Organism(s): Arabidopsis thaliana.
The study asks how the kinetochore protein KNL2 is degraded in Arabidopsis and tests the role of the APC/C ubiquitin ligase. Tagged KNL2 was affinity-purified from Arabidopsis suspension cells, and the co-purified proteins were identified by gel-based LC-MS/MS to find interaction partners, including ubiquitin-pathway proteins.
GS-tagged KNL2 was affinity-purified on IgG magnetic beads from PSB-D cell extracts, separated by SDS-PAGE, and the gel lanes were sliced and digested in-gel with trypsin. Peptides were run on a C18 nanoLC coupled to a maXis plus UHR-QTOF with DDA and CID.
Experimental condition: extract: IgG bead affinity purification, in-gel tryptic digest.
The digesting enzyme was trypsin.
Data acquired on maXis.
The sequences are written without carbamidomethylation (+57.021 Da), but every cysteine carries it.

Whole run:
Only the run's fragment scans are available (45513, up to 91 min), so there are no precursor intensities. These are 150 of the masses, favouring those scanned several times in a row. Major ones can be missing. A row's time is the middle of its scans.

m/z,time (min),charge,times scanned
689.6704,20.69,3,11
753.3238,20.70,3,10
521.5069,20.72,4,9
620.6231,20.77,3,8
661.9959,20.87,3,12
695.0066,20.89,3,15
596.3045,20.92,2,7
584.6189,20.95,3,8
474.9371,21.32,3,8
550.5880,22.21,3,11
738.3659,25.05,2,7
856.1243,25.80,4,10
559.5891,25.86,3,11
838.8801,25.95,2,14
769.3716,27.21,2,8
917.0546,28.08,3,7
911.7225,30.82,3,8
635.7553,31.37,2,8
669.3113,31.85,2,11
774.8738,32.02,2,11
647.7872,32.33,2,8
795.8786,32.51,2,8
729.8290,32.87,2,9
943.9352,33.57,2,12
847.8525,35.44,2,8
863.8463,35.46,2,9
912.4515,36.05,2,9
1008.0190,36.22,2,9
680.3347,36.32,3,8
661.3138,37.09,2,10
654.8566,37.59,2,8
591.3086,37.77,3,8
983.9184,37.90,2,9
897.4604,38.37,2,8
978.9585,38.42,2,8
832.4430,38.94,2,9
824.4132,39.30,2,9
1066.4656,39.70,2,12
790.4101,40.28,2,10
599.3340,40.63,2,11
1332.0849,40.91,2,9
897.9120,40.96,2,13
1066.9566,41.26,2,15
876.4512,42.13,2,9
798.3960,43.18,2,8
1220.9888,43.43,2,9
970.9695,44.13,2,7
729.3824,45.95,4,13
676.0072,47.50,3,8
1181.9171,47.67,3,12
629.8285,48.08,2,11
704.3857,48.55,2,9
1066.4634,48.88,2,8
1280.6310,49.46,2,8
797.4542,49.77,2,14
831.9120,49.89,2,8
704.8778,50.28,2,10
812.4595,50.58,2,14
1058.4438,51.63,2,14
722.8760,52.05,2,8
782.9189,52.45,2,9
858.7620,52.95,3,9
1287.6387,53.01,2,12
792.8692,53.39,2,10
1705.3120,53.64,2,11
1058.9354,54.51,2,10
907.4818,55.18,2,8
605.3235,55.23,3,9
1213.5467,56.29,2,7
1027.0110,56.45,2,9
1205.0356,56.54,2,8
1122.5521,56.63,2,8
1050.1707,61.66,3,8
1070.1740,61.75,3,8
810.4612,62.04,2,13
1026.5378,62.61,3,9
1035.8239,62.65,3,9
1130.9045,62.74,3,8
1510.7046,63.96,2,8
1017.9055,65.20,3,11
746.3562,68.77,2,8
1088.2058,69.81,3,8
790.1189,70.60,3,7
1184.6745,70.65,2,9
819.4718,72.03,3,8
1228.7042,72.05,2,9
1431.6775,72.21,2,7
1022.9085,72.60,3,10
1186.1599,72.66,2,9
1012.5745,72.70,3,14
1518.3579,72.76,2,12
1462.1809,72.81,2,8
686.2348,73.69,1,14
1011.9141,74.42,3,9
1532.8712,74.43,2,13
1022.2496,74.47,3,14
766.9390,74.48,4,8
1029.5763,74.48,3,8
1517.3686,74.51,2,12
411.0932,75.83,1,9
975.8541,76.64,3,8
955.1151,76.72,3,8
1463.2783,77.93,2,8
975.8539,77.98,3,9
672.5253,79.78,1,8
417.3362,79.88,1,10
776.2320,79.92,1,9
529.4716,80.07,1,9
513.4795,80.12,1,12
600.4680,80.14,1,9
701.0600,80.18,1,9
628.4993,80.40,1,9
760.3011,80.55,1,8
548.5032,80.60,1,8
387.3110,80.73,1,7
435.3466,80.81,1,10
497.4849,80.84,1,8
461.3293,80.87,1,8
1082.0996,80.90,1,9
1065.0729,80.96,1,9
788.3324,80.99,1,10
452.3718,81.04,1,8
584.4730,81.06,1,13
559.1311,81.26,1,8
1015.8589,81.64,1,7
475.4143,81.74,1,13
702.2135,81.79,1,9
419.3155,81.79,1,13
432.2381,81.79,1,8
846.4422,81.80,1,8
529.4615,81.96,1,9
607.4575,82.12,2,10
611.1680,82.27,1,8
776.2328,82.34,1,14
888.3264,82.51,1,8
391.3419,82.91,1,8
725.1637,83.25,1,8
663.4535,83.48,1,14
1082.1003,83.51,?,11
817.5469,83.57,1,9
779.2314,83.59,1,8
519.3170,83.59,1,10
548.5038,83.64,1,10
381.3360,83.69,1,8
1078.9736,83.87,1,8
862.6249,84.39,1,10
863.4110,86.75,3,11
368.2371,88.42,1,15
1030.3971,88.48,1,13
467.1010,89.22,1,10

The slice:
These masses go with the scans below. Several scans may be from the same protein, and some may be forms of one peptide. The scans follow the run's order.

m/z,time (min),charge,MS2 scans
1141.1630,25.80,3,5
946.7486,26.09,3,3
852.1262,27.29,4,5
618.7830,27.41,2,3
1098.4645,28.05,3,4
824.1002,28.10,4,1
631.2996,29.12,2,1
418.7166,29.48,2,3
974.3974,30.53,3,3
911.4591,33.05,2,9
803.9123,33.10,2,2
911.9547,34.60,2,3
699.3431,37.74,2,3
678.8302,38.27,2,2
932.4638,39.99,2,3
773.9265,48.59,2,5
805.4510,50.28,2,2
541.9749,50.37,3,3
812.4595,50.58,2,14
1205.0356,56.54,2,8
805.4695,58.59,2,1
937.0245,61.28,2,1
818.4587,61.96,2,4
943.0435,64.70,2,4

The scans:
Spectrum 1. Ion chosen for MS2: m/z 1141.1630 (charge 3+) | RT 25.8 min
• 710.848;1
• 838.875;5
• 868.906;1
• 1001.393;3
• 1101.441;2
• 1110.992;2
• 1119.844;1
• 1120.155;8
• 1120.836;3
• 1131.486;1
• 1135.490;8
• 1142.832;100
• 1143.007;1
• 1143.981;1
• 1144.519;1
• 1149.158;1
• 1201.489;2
Marked peaks: 710.848 -> y12++, 868.906 -> y16++, 1110.992 -> y22++, 1201.489 -> b14, 1001.393 -> b24++, 1135.490 -> prec-NH3+++
Putative peptide: IGEHM(ox)SGGSGGGSAPGGGSEGGSDQAPEAEYEEVKK
P(correct): 60%

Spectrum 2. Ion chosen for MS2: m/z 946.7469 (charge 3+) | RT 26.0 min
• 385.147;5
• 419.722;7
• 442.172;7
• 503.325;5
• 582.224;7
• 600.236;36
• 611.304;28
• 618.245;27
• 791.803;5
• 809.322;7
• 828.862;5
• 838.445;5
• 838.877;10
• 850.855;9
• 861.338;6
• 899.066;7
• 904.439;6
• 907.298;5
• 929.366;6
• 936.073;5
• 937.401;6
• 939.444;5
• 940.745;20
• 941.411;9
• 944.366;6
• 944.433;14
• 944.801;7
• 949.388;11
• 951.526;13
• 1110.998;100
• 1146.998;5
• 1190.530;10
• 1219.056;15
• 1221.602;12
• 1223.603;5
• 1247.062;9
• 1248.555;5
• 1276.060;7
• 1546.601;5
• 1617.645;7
Marked peaks: 503.325 -> y4, 1221.602 -> y10, 611.304 -> y10++, 1110.998 -> y22++, 1247.062 -> y26++, 618.245 -> b9, 1546.601 -> b20, 1617.645 -> b21, 385.147 -> b6-H2O, 442.172 -> b7-H2O, 600.236 -> b9-H2O, 940.745 -> prec-H2O+++
Putative peptide: SGGSGGGSAPGGGSEGGSDQAPEAEYEEVKK
P(correct): 60%

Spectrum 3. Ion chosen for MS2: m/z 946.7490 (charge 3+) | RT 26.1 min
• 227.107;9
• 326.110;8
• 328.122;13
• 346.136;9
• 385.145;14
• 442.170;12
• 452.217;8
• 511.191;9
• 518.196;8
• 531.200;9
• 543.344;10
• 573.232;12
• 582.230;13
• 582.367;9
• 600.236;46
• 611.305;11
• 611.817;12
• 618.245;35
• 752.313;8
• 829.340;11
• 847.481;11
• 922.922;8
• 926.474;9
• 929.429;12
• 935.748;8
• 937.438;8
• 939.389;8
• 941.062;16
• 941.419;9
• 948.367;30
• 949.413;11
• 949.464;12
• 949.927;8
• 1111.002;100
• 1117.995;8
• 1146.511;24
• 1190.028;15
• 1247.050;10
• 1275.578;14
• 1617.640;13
Marked peaks: 611.305 -> y10++, 1111.002 -> y22++, 1146.511 -> y23++, 1190.028 -> y24++, 1247.050 -> y26++, 1275.578 -> y27++, 346.136 -> b5, 618.245 -> b9, 829.340 -> b12, 1617.640 -> b21, 328.122 -> b5-H2O, 385.145 -> b6-H2O, 442.170 -> b7-H2O, 600.236 -> b9-H2O, 941.062 -> prec-NH3+++
Putative peptide: SGGSGGGSAPGGGSEGGSDQAPEAEYEEVKK
P(correct): 60%

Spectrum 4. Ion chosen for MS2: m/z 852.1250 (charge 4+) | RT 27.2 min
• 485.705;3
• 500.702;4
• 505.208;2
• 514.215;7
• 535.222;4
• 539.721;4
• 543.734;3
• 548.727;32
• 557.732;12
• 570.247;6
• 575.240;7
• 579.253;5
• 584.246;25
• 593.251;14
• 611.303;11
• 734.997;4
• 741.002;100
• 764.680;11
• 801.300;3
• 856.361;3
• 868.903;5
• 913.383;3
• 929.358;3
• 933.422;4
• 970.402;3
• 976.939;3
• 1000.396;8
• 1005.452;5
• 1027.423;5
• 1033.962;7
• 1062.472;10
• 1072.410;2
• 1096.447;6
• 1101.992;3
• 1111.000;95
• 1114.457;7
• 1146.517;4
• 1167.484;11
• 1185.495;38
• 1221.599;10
Marked peaks: 1221.599 -> y10, 611.303 -> y10++, 868.903 -> y16++, 933.422 -> y17++, 976.939 -> y18++, 1005.452 -> y19++, 1033.962 -> y20++, 1062.472 -> y21++, 1111.000 -> y22++, 741.002 -> y22+++, 1146.517 -> y23++, 764.680 -> y23+++, 856.361 -> b9, 913.383 -> b10, 970.402 -> b11, 485.705 -> b11++, 1027.423 -> b12, 514.215 -> b12++, 1114.457 -> b13, 557.732 -> b13++, 1185.495 -> b14, 593.251 -> b14++, 1101.992 -> y22-H2O++, 505.208 -> b12-H2O++, 1096.447 -> b13-H2O, 548.727 -> b13-H2O++, 1167.484 -> b14-H2O, 584.246 -> b14-H2O++
Putative peptide: IGEHMSGGSGGGSAPGGGSEGGSDQAPEAEYEEVKK
P(correct): 90%

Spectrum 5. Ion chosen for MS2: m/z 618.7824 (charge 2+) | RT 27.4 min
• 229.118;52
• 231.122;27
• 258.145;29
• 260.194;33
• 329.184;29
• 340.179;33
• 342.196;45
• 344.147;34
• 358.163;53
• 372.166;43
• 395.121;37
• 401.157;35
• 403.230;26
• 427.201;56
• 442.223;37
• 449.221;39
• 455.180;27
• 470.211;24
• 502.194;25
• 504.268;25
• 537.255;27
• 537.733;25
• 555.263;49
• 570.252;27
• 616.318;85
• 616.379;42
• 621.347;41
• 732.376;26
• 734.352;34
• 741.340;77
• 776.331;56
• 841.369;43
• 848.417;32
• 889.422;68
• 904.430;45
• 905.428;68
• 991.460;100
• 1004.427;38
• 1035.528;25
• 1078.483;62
Marked peaks: 260.194 -> y2, 504.268 -> y4, 732.376 -> y6, 904.430 -> y8, 991.460 -> y9, 1078.483 -> y10
Putative peptide: SASSGDDLN(deam)EIK
P(correct): 95%

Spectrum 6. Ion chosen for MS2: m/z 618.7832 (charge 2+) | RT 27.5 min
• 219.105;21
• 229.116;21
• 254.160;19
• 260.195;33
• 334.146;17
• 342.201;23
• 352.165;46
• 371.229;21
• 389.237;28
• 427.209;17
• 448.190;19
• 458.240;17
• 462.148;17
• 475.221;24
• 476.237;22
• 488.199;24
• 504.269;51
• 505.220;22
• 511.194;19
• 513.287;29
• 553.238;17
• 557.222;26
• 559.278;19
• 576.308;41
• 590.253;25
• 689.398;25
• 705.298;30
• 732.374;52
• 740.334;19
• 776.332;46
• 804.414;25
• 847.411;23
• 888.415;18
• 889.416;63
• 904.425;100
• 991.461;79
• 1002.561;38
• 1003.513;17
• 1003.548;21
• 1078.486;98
Same precursor as scan 5 and at about the same time. The peaks in common include that scan's y2, y4, y6, y8, y9 and y10.
Marked peaks: 260.195 -> y2, 389.237 -> y3, 504.269 -> y4, 732.374 -> y6, 847.411 -> y7, 904.425 -> y8, 991.461 -> y9, 1078.486 -> y10, 371.229 -> y3-H2O
Putative peptide: SASSGDDLN(deam)EIK
P(correct): 99%

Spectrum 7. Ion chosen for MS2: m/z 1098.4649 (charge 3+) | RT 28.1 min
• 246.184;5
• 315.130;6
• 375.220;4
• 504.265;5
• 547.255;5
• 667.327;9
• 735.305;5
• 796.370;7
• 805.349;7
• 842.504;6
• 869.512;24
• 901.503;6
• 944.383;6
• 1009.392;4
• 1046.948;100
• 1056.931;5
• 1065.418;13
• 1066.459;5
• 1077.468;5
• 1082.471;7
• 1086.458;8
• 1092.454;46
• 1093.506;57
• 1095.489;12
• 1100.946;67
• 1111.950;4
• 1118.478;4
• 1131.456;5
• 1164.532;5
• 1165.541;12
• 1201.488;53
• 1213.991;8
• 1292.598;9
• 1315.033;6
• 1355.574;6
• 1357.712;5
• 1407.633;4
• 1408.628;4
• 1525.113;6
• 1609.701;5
Marked peaks: 246.184 -> y2, 375.220 -> y3, 504.265 -> y4, 667.327 -> y5, 796.370 -> y6, 1093.506 -> y9, 547.255 -> y9++, 1164.532 -> y10, 1292.598 -> y11, 1407.633 -> y12, 1046.948 -> y21++, 1082.471 -> y22++, 1201.488 -> b14, 1355.574 -> b16, 735.305 -> b18++, 1065.418 -> b25++, 1100.946 -> b26++, 1213.991 -> b28++, 1066.459 -> b13-CH4SO, 1092.454 -> prec-H2O+++, 315.130 -> DQA internal, 1408.628 -> y12 M+1
Putative peptide: IGEHM(ox)SGGSGGGSAPGGGSEGGSDQAPEAEYEEVK
P(correct): 90%

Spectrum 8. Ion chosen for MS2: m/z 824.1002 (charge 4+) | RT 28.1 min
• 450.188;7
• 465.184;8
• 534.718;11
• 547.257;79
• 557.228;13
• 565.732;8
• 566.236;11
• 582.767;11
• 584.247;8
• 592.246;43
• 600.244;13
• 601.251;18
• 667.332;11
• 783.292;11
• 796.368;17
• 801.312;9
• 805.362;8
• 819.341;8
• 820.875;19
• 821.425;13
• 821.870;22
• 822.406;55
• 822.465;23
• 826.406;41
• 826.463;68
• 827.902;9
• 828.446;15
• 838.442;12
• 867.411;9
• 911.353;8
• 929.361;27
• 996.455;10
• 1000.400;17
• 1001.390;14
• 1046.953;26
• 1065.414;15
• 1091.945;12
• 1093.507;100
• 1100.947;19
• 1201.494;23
Same neutral mass as scan 7, in a different charge state and at about the same time. The peaks in common include scan 7's b14, b26++, y5, y6, y9, y9++ and y21++.
Marked peaks: 667.332 -> y5, 796.368 -> y6, 867.411 -> y7, 996.455 -> y8, 1093.507 -> y9, 547.257 -> y9++, 1046.953 -> y21++, 584.247 -> b5, 565.732 -> b13++, 1201.494 -> b14, 601.251 -> b14++, 1001.390 -> b24++, 1100.947 -> b26++, 566.236 -> b5-H2O, 592.246 -> b14-H2O++, 1091.945 -> b26-H2O++
Putative peptide: IGEHM(ox)SGGSGGGSAPGGGSEGGSDQAPEAEYEEVK
P(correct): 90%

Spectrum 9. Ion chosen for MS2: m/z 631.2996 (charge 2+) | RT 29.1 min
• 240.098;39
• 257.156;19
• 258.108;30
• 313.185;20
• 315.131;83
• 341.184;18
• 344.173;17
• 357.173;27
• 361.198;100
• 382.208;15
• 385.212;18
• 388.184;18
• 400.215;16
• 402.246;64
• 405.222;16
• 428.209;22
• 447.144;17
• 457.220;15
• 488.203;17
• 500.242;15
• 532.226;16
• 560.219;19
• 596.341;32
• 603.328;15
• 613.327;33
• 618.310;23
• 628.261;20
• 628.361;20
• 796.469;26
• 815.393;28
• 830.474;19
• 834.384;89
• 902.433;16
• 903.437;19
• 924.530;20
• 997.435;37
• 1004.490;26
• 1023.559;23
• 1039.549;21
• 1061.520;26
Marked peaks: 618.310 -> y5, 834.384 -> y7, 1004.490 -> y9, 1061.520 -> y10, 258.108 -> b3, 315.131 -> b4, 240.098 -> b3-H2O
Putative peptide: (+26)-SSGGLSEDDIQK
P(correct): 40%

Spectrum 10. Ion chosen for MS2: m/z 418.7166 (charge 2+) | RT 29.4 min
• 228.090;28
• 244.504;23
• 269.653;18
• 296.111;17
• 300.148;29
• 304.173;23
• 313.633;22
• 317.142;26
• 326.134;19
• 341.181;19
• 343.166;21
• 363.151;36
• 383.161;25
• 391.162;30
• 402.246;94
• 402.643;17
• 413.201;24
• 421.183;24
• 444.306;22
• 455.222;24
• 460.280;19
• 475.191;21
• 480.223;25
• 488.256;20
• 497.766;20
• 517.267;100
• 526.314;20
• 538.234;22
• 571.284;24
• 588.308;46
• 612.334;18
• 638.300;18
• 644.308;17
Marked peaks: 402.246 -> y3, 517.267 -> y4, 588.308 -> y5, 571.284 -> y5-NH3, 644.308 -> b6-H2O
Putative peptide: TFADLNR
P(correct): 90%

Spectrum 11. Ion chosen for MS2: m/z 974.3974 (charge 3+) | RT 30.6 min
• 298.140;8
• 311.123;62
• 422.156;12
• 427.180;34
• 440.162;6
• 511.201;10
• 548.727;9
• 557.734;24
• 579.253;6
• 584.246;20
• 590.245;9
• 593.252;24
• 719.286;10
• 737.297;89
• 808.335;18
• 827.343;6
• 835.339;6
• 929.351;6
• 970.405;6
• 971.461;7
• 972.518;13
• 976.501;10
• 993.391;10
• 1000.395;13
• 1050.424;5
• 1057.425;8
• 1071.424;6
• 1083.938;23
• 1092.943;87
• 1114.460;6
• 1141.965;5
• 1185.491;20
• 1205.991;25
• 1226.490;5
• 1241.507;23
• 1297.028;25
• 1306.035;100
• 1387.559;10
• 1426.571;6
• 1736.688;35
Compared with scan 4, the neutral mass is about 484.30 Da lighter. Recurring here: that scan's b11, b13, b13++, b14 and b14++. Shifted by that mass: scan 4's y10 to 737.297 (y6 here).
Marked peaks: 311.123 -> y2, 440.162 -> y3, 511.201 -> y4, 737.297 -> y6, 808.335 -> y7, 1736.688 -> y18, 970.405 -> b11, 1114.460 -> b13, 557.734 -> b13++, 1185.491 -> b14, 593.252 -> b14++, 835.339 -> b20++, 993.391 -> b24++, 1057.425 -> b25++, 1092.943 -> b26++, 1205.991 -> b28++, 1241.507 -> b29++, 1306.035 -> b30++, 1387.559 -> b31++, 422.156 -> y3-H2O, 719.286 -> y6-H2O, 548.727 -> b13-H2O++, 584.246 -> b14-H2O++, 1083.938 -> b26-H2O++, 1297.028 -> b30-H2O++, 298.140 -> APE internal, 427.180 -> PEAE internal, 590.245 -> PEAEY internal
Putative peptide: IGEHMSGGSGGGSAPGGGSEGGSDQAPEAEYE
P(correct): 90%

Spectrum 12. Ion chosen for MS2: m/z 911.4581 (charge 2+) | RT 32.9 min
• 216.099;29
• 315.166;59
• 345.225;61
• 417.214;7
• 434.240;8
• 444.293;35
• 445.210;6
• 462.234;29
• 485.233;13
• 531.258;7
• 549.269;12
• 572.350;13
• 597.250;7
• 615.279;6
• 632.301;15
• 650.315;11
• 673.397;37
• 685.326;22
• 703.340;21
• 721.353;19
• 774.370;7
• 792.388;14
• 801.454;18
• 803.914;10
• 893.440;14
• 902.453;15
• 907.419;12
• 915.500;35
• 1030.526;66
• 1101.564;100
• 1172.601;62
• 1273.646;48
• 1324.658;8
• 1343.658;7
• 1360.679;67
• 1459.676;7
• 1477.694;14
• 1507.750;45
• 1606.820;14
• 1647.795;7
Marked peaks: 345.225 -> y3, 444.293 -> y4, 572.350 -> y5, 673.397 -> y6, 801.454 -> y7, 915.500 -> y8, 1030.526 -> y9, 1101.564 -> y10, 1172.601 -> y11, 1273.646 -> y12, 1360.679 -> y13, 1507.750 -> y14, 1606.820 -> y15, 803.914 -> y15++, 216.099 -> b2, 315.166 -> b3, 462.234 -> b4, 549.269 -> b5, 650.315 -> b6, 721.353 -> b7, 792.388 -> b8, 907.419 -> b9, 1477.694 -> b14, 1647.795 -> b16, 1343.658 -> y13-NH3, 445.210 -> b4-NH3, 531.258 -> b5-H2O, 632.301 -> b6-H2O, 703.340 -> b7-H2O, 774.370 -> b8-H2O, 1459.676 -> b14-H2O, 434.240 -> a4, 902.453 -> prec-H2O++
Putative peptide: SQVFSTAADNQTQVGIR
P(correct): 99%

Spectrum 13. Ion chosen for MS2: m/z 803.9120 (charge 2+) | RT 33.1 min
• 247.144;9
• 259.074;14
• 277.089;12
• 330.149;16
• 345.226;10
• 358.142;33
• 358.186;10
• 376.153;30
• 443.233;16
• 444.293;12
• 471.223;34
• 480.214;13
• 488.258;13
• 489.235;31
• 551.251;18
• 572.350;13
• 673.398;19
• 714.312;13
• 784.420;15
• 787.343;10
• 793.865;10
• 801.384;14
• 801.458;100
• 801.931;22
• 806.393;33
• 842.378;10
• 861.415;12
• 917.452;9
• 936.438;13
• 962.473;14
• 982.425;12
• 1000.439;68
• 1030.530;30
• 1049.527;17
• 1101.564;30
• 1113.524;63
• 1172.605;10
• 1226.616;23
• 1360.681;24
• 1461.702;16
Compared with scan 12, the neutral mass is about 215.09 Da lighter. Shared peaks include scan 12's y4, y5, y6, y7, y9, y10, y11 and y13. Moved by the same mass: that scan's b4 to 247.144 (b2 here).
Marked peaks: 345.226 -> y3, 444.293 -> y4, 572.350 -> y5, 673.398 -> y6, 801.458 -> y7, 1030.530 -> y9, 1101.564 -> y10, 1172.605 -> y11, 1360.681 -> y13, 247.144 -> b2
Putative peptide: VFSTAADNQTQVGIR
P(correct): 99%

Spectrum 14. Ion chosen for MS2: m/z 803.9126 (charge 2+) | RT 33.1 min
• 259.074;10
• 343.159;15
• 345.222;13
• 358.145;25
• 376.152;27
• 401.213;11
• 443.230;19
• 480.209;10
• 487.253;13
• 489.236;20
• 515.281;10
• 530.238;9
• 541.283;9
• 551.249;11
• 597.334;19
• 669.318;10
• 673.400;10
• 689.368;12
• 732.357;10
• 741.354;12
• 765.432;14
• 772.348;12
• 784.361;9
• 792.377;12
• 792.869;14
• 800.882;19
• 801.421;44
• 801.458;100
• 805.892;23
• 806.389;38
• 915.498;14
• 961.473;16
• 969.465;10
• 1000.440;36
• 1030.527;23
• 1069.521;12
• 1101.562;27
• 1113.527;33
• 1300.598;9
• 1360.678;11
The same precursor as scan 13 and at about the same time. Shared peaks include scan 13's y3, y6, y7, y9, y10 and y13.
Marked peaks: 345.222 -> y3, 673.400 -> y6, 801.458 -> y7, 915.498 -> y8, 1030.527 -> y9, 1101.562 -> y10, 1360.678 -> y13
Putative peptide: VFSTAADNQTQVGIR
P(correct): 99%

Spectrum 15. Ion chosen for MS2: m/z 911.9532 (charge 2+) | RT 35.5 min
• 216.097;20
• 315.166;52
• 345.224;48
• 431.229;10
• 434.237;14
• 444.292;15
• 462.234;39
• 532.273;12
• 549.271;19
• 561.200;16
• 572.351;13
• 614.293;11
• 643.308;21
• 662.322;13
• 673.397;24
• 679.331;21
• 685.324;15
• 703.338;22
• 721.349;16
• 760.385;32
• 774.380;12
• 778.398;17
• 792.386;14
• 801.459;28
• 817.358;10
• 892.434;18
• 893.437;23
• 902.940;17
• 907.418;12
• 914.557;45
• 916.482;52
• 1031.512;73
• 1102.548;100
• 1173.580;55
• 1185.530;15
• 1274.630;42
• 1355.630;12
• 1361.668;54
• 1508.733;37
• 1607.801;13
Compared with scan 12, this peptide measures about 0.99 Da heavier. The peaks in common include scan 12's b7, b8, b9, y3, y4, y5, y6 and y7. Moved by the same mass: scan 12's y8 to 916.482, y9 to 1031.512, y10 to 1102.548, y11 to 1173.580, y12 to 1274.630.
Marked peaks: 345.224 -> y3, 444.292 -> y4, 572.351 -> y5, 673.397 -> y6, 801.459 -> y7, 916.482 -> y8, 1031.512 -> y9, 1102.548 -> y10, 1173.580 -> y11, 1274.630 -> y12, 1361.668 -> y13, 1508.733 -> y14, 1607.801 -> y15, 216.097 -> b2, 315.166 -> b3, 462.234 -> b4, 549.271 -> b5, 721.349 -> b7, 792.386 -> b8, 907.418 -> b9, 703.338 -> b7-H2O, 774.380 -> b8-H2O, 434.237 -> a4, 902.940 -> prec-H2O++
Putative peptide: SQVFSTAADN(deam)QTQVGIR
P(correct): 98%

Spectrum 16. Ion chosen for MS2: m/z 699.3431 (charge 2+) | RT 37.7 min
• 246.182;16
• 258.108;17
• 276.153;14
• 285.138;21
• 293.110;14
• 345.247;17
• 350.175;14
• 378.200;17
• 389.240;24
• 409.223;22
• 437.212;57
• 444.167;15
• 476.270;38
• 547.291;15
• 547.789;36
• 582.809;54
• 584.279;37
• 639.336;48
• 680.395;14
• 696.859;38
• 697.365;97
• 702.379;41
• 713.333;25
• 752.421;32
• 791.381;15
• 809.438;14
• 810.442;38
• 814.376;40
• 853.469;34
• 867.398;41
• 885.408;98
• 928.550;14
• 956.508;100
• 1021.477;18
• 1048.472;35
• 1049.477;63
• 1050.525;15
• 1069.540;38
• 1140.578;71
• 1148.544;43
Marked peaks: 276.153 -> y2, 389.240 -> y3, 476.270 -> y4, 639.336 -> y5, 752.421 -> y6, 853.469 -> y7, 1069.540 -> y9, 1140.578 -> y10, 258.108 -> b2, 444.167 -> b4, 378.200 -> TIY internal
Putative peptide: (ac)-NTADTTIYSIEK
P(correct): 85%

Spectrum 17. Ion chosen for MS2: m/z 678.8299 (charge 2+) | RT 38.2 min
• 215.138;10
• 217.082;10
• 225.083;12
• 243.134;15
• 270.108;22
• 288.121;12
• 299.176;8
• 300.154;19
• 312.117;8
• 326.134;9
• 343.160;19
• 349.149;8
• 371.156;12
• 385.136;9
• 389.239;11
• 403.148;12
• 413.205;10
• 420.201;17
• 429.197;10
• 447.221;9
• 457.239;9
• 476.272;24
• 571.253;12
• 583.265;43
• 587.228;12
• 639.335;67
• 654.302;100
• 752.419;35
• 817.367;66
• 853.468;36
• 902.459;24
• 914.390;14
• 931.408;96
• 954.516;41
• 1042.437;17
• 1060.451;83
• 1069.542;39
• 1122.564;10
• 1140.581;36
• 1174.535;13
Compared with scan 16, the neutral mass is about 41.03 Da lighter. Shared peaks include that scan's y3, y4, y5, y6, y7, y9 and y10. Moved by the same mass: scan 16's b2 to 217.082, b4 to 403.148.
Marked peaks: 389.239 -> y3, 476.272 -> y4, 639.335 -> y5, 752.419 -> y6, 853.468 -> y7, 954.516 -> y8, 1069.542 -> y9, 1140.581 -> y10, 217.082 -> b2, 288.121 -> b3, 403.148 -> b4, 1122.564 -> y10-H2O, 270.108 -> b3-H2O, 385.136 -> b4-H2O, 587.228 -> b6-H2O
Putative peptide: N(deam)TADTTIYSIEK
P(correct): 95%

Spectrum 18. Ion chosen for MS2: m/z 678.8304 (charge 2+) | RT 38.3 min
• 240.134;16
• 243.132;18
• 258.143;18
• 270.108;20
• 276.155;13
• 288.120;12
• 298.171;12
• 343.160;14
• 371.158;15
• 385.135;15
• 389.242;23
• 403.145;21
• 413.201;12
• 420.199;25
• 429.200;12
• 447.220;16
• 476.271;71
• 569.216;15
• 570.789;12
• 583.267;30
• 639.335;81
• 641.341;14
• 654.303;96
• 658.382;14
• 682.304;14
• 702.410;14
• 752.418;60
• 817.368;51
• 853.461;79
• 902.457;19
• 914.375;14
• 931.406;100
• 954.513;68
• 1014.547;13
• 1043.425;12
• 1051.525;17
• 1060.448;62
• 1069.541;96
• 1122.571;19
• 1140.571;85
Same precursor as scan 17 and at about the same time. Shared peaks include that scan's y3, y4, y5, y6, y7, y8, y9 and y10.
Marked peaks: 276.155 -> y2, 389.242 -> y3, 476.271 -> y4, 639.335 -> y5, 752.418 -> y6, 853.461 -> y7, 954.513 -> y8, 1069.541 -> y9, 1140.571 -> y10, 570.789 -> y10++, 288.120 -> b3, 403.145 -> b4, 258.143 -> y2-H2O, 1051.525 -> y9-H2O, 1122.571 -> y10-H2O, 270.108 -> b3-H2O, 385.135 -> b4-H2O, 243.132 -> IE internal
Putative peptide: N(deam)TADTTIYSIEK
P(correct): 95%

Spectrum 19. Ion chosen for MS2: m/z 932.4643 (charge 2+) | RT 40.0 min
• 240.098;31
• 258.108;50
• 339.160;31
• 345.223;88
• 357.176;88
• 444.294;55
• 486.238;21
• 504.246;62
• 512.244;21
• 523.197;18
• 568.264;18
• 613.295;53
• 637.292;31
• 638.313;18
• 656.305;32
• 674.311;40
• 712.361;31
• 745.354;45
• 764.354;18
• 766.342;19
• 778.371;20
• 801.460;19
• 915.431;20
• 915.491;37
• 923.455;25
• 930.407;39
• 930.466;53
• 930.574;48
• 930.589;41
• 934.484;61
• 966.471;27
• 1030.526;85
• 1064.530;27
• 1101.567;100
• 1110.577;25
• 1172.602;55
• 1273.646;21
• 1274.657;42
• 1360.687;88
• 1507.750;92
Against scan 12, the neutral mass is about 42.01 Da heavier. Shared peaks include scan 12's y7, y8, y9, y10, y11, y12, y13 and y14. Moved by the same mass: scan 12's b2 to 258.108, b3 to 357.176, b4 to 504.246.
Marked peaks: 345.223 -> y3, 444.294 -> y4, 801.460 -> y7, 915.491 -> y8, 1030.526 -> y9, 1101.567 -> y10, 1172.602 -> y11, 1273.646 -> y12, 1360.687 -> y13, 1507.750 -> y14, 258.108 -> b2, 357.176 -> b3, 504.246 -> b4, 240.098 -> b2-H2O, 339.160 -> b3-H2O, 486.238 -> b4-H2O, 674.311 -> b6-H2O, 745.354 -> b7-H2O, 923.455 -> prec-H2O++
Putative peptide: (ac)-SQVFSTAADNQTQVGIR
P(correct): 85%

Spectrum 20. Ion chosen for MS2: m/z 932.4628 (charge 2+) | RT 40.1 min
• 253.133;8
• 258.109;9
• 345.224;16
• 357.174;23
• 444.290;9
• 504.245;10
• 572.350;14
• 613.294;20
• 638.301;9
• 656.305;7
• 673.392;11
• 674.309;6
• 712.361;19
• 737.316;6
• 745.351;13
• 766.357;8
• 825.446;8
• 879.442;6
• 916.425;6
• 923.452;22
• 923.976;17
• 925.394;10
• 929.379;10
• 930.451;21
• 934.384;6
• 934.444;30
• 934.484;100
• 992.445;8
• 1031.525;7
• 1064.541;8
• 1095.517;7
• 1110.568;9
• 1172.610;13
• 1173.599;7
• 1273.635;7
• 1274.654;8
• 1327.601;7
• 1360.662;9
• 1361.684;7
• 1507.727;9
The same precursor as scan 19 and at about the same time. Shared peaks include scan 19's b3, b4, y3, y4, y11, y12, y13 and y14.
Marked peaks: 345.224 -> y3, 444.290 -> y4, 572.350 -> y5, 673.392 -> y6, 1172.610 -> y11, 1273.635 -> y12, 1360.662 -> y13, 1507.727 -> y14, 258.109 -> b2, 357.174 -> b3, 504.245 -> b4, 674.309 -> b6-H2O, 745.351 -> b7-H2O, 923.452 -> prec-H2O++
Putative peptide: (ac)-SQVFSTAADNQTQVGIR
P(correct): 85%

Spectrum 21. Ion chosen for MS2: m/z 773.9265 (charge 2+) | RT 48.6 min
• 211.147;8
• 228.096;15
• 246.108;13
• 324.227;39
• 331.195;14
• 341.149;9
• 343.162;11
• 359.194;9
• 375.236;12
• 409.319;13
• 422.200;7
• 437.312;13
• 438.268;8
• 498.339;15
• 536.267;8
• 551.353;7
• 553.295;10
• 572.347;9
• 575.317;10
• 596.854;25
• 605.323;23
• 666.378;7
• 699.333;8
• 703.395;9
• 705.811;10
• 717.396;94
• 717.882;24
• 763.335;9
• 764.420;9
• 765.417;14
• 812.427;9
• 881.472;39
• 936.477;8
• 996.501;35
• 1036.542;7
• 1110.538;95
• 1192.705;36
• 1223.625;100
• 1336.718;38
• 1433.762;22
Marked peaks: 375.236 -> y3, 605.323 -> y5, 881.472 -> y7, 996.501 -> y8, 1110.538 -> y9, 1223.625 -> y10, 1336.718 -> y11, 1433.762 -> y12, 211.147 -> b2, 324.227 -> b3, 437.312 -> b4, 551.353 -> b5, 666.378 -> b6, 812.427 -> b7-NH3, 409.319 -> a4, 765.417 -> prec-NH3++, 343.162 -> LND internal, 438.268 -> PILN internal, 553.295 -> PILND internal
Putative peptide: IPILNDYITEVTR
P(correct): 99%

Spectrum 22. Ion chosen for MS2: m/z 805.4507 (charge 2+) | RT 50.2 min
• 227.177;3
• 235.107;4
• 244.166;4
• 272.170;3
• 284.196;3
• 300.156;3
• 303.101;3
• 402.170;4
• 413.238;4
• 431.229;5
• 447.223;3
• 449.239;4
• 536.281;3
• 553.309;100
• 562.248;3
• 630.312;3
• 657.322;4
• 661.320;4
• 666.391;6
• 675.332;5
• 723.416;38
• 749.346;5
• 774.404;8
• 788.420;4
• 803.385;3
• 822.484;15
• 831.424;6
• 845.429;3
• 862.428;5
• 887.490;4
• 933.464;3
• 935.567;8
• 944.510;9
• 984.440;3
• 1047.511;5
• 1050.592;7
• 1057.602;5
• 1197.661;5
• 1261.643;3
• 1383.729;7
Marked peaks: 272.170 -> y2, 553.309 -> y5, 666.391 -> y6, 723.416 -> y7, 822.484 -> y8, 935.567 -> y9, 1050.592 -> y10, 1197.661 -> y11, 1383.729 -> y13, 227.177 -> b2, 284.196 -> b3, 413.238 -> b4, 675.332 -> b6, 788.420 -> b7, 887.490 -> b8, 944.510 -> b9, 1057.602 -> b10, 536.281 -> y5-NH3, 657.322 -> b6-H2O, 300.156 -> LGE internal, 447.223 -> LGEF internal
Putative peptide: LLGEFDLVGIPPSPR
P(correct): 99%
Likely co-fragmented peptide: SFLTLNALNEFDPK (2+), giving 235.107 -> b2, 244.166 -> y2, 449.239 -> b4, 749.346 -> y6, 862.428 -> y7, 933.464 -> y8, 1047.511 -> y9, 1261.643 -> y11

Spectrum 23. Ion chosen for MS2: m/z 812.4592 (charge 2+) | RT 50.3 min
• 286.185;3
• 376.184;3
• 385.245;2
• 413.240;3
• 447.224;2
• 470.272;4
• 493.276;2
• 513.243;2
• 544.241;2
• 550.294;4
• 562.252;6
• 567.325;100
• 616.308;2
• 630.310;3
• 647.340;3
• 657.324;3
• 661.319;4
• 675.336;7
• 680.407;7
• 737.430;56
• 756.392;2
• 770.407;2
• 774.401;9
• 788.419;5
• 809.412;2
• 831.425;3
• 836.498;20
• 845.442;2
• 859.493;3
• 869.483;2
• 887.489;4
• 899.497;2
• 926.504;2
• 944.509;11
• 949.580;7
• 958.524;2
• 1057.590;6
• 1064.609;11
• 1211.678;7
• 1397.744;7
Compared with scan 22, the neutral mass is about 14.02 Da heavier. Shared peaks include that scan's b4, b6, b7, b8, b9 and b10. Shifted by that mass: scan 22's y2 to 286.185, y5 to 567.325, y6 to 680.407, y7 to 737.430, y8 to 836.498.
Marked peaks: 286.185 -> y2, 470.272 -> y4, 567.325 -> y5, 680.407 -> y6, 737.430 -> y7, 836.498 -> y8, 949.580 -> y9, 1064.609 -> y10, 1211.678 -> y11, 1397.744 -> y13, 413.240 -> b4, 675.336 -> b6, 788.419 -> b7, 887.489 -> b8, 944.509 -> b9, 1057.590 -> b10, 550.294 -> y5-NH3, 657.324 -> b6-H2O, 770.407 -> b7-H2O, 869.483 -> b8-H2O, 926.504 -> b9-H2O, 385.245 -> a4, 647.340 -> a6, 859.493 -> a8, 376.184 -> FDL internal, 447.224 -> LGEF internal
Putative peptide: LLGEFDLVGIPPSPR(me)
P(correct): 85%

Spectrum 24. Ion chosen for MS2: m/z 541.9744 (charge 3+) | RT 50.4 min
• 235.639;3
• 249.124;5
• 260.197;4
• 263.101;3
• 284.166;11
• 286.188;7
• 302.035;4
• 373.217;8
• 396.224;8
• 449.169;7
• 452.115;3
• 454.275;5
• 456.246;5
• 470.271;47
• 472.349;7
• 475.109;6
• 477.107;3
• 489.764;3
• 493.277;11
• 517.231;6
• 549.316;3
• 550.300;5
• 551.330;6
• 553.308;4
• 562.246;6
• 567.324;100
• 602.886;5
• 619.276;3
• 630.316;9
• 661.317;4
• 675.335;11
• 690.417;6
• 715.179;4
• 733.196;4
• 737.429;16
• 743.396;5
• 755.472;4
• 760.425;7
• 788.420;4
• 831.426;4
The same neutral mass as scan 23, in a different charge state and at about the same time. Recurring here: that scan's b6, b7, y2, y4, y5 and y7.
Marked peaks: 286.188 -> y2, 373.217 -> y3, 470.271 -> y4, 235.639 -> y4++, 567.324 -> y5, 284.166 -> y5++, 737.429 -> y7, 675.335 -> b6, 788.420 -> b7, 549.316 -> y5-H2O, 550.300 -> y5-NH3, 760.425 -> a7, 263.101 -> FD internal, 449.169 -> GEFD internal
Putative peptide: LLGEFDLVGIPPSPR(me)
P(correct): 85%

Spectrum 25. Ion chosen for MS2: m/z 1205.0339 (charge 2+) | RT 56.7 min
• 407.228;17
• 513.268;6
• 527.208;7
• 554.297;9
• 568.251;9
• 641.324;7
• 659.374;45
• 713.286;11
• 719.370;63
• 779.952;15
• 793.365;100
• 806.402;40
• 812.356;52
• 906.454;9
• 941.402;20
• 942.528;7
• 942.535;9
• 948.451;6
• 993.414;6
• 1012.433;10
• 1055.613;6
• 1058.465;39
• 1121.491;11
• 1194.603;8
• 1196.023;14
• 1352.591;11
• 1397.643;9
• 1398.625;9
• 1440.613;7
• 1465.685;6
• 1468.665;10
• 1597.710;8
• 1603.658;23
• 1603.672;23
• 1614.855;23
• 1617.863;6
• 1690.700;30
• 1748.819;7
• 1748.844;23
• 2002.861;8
Marked peaks: no assignments
Putative peptide: no confident match
A peptide near this m/z would explain some peaks: VLDALFPSVLGGTCAIPGAFGCGK (2+), giving 568.251 -> y5, 659.374 -> b6, 793.365 -> y8, 906.454 -> y9, 942.528 -> b9, 1055.613 -> b10, 1465.685 -> y15, 1614.855 -> b16, 1748.844 -> y18

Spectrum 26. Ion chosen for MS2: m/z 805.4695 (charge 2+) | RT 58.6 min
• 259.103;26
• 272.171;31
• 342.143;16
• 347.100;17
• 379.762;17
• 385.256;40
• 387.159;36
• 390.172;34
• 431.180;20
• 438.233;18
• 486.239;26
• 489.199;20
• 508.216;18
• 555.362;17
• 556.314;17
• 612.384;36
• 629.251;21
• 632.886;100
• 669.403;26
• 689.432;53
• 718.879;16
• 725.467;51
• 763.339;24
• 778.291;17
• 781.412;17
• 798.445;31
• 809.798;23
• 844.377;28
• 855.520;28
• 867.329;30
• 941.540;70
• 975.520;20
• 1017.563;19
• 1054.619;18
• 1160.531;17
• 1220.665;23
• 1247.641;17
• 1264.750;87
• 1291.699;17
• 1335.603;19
Marked peaks: 272.171 -> y2, 385.256 -> y3, 555.362 -> y5, 612.384 -> y6, 725.467 -> y7, 941.540 -> y9, 1054.619 -> y10, 1264.750 -> y12, 632.886 -> y12++, 689.432 -> y13++, 556.314 -> b5, 669.403 -> b6
Putative peptide: TMLPLLSELGGIIPR
P(correct): 99%

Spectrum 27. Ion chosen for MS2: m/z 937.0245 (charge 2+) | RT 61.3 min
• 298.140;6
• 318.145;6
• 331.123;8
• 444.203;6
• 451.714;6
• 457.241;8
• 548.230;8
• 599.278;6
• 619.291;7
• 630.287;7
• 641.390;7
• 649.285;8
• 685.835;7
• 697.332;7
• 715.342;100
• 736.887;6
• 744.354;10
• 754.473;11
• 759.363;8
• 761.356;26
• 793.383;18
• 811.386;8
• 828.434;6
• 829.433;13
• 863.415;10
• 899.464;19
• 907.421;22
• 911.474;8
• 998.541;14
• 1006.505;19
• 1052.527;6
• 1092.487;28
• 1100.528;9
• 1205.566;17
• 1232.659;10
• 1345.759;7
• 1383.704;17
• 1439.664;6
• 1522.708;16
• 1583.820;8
Marked peaks: 793.383 -> y7, 907.421 -> y8, 1006.505 -> y9, 1232.659 -> y11, 1345.759 -> y12, 641.390 -> b6, 754.473 -> b7, 298.140 -> b3-H2O
Putative peptide: SLDLVLILVNPATSFDR
P(correct): 90%

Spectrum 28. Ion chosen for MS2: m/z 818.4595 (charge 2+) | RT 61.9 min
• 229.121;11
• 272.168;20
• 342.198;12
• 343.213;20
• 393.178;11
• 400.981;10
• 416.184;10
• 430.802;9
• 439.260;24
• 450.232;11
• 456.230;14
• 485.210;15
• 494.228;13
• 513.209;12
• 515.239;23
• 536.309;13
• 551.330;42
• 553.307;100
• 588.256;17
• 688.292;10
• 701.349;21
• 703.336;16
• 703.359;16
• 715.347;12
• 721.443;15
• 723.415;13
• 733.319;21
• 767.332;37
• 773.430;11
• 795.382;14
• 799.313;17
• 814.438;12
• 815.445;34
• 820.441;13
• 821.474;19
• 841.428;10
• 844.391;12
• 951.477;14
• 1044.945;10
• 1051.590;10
Marked peaks: 272.168 -> y2, 553.307 -> y5, 723.415 -> y7, 439.260 -> b4, 701.349 -> b6, 814.438 -> b7
Putative peptide: (+26)-LLGEFDLVGIPPSPR
P(correct): 40%

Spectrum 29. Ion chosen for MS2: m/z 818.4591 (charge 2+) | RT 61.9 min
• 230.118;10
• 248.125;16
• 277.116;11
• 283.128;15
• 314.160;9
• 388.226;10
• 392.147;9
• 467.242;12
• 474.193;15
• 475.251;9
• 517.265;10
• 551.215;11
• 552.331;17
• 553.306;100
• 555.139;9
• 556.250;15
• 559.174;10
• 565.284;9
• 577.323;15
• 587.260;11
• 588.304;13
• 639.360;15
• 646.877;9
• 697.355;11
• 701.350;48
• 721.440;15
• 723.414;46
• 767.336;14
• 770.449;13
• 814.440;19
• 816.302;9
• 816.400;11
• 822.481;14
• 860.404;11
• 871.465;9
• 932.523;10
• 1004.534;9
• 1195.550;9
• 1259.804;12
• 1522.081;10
Marked peaks: 553.306 -> y5, 723.414 -> y7, 822.481 -> y8, 701.350 -> b6, 814.440 -> b7, 392.147 -> EFD internal, 475.251 -> FDLV internal
Putative peptide: (+26)-LLGEFDLVGIPPSPR
P(correct): 40%

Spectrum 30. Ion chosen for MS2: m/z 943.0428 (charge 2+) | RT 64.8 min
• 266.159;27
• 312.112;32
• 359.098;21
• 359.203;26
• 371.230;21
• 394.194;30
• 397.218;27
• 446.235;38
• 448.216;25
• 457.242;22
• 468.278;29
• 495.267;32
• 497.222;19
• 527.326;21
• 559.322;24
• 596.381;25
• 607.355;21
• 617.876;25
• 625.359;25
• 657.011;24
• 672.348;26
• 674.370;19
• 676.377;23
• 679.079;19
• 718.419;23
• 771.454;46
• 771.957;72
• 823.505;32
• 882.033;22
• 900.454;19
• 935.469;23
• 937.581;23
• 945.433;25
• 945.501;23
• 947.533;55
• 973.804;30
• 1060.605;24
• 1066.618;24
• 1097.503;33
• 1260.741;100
Marked peaks: no assignments
Putative peptide: unidentified

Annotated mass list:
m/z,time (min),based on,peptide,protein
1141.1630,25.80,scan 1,IGEHM(ox)SGGSGGGSAPGGGSEGGSDQAPEAEYEEVKK (uncertain),"HSP70-10, if the peptide is right"
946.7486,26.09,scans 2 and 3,SGGSGGGSAPGGGSEGGSDQAPEAEYEEVKK (uncertain),"HSP70-10, if the peptide is right"
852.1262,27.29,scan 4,IGEHMSGGSGGGSAPGGGSEGGSDQAPEAEYEEVKK,HSP70-10
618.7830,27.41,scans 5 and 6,SASSGDDLN(deam)EIK,HSP70-10
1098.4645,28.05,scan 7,IGEHM(ox)SGGSGGGSAPGGGSEGGSDQAPEAEYEEVK,HSP70-10
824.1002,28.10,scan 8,IGEHM(ox)SGGSGGGSAPGGGSEGGSDQAPEAEYEEVK,HSP70-10
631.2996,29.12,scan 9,(+26)-SSGGLSEDDIQK (only a guess),"HSP70-10, if the peptide is right"
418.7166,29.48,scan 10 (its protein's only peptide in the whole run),TFADLNR,PUX5 (rests on one peptide)
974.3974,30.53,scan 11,IGEHMSGGSGGGSAPGGGSEGGSDQAPEAEYE,HSP70-10
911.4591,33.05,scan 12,SQVFSTAADNQTQVGIR,HSP70-10
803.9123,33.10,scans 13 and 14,VFSTAADNQTQVGIR,HSP70-10
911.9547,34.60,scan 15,SQVFSTAADN(deam)QTQVGIR,HSP70-10
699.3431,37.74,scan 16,(ac)-NTADTTIYSIEK,HSP70-10
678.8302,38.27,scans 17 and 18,N(deam)TADTTIYSIEK,HSP70-10
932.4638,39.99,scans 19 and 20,(ac)-SQVFSTAADNQTQVGIR,HSP70-10
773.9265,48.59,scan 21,IPILNDYITEVTR,PES1
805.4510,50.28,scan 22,LLGEFDLVGIPPSPR,HSP70-10
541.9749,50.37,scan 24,LLGEFDLVGIPPSPR(me),HSP70-10
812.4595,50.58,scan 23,LLGEFDLVGIPPSPR(me),HSP70-10
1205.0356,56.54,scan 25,unlabelled,-
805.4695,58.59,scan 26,TMLPLLSELGGIIPR,PES1
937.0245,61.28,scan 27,SLDLVLILVNPATSFDR,PES1
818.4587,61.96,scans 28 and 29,(+26)-LLGEFDLVGIPPSPR (only a guess),"HSP70-10, if the peptide is right"
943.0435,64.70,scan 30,unlabelled,-

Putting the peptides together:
- Scans 4, 5, 6, 7, 8, 11, 12, 13, 14, 15, 16, 17, 18, 19, 20, 22, 23 and 24: 8 peptides of Heat shock 70 kDa protein 10, mitochondrial (HSP70-10, Q9LDZ0). These scans cover residues 472-488, 502-516, 586-597, 623-634 and 647-682 of its 682 residues. Scans 1, 2, 3, 9, 28 and 29 may belong here too.
- Scans 21, 26 and 27: 3 peptides of Phytyl ester synthase 1, chloroplastic (PES1, Q9ZVN2). These scans cover residues 211-227, 287-301 and 585-597 of its 704 residues.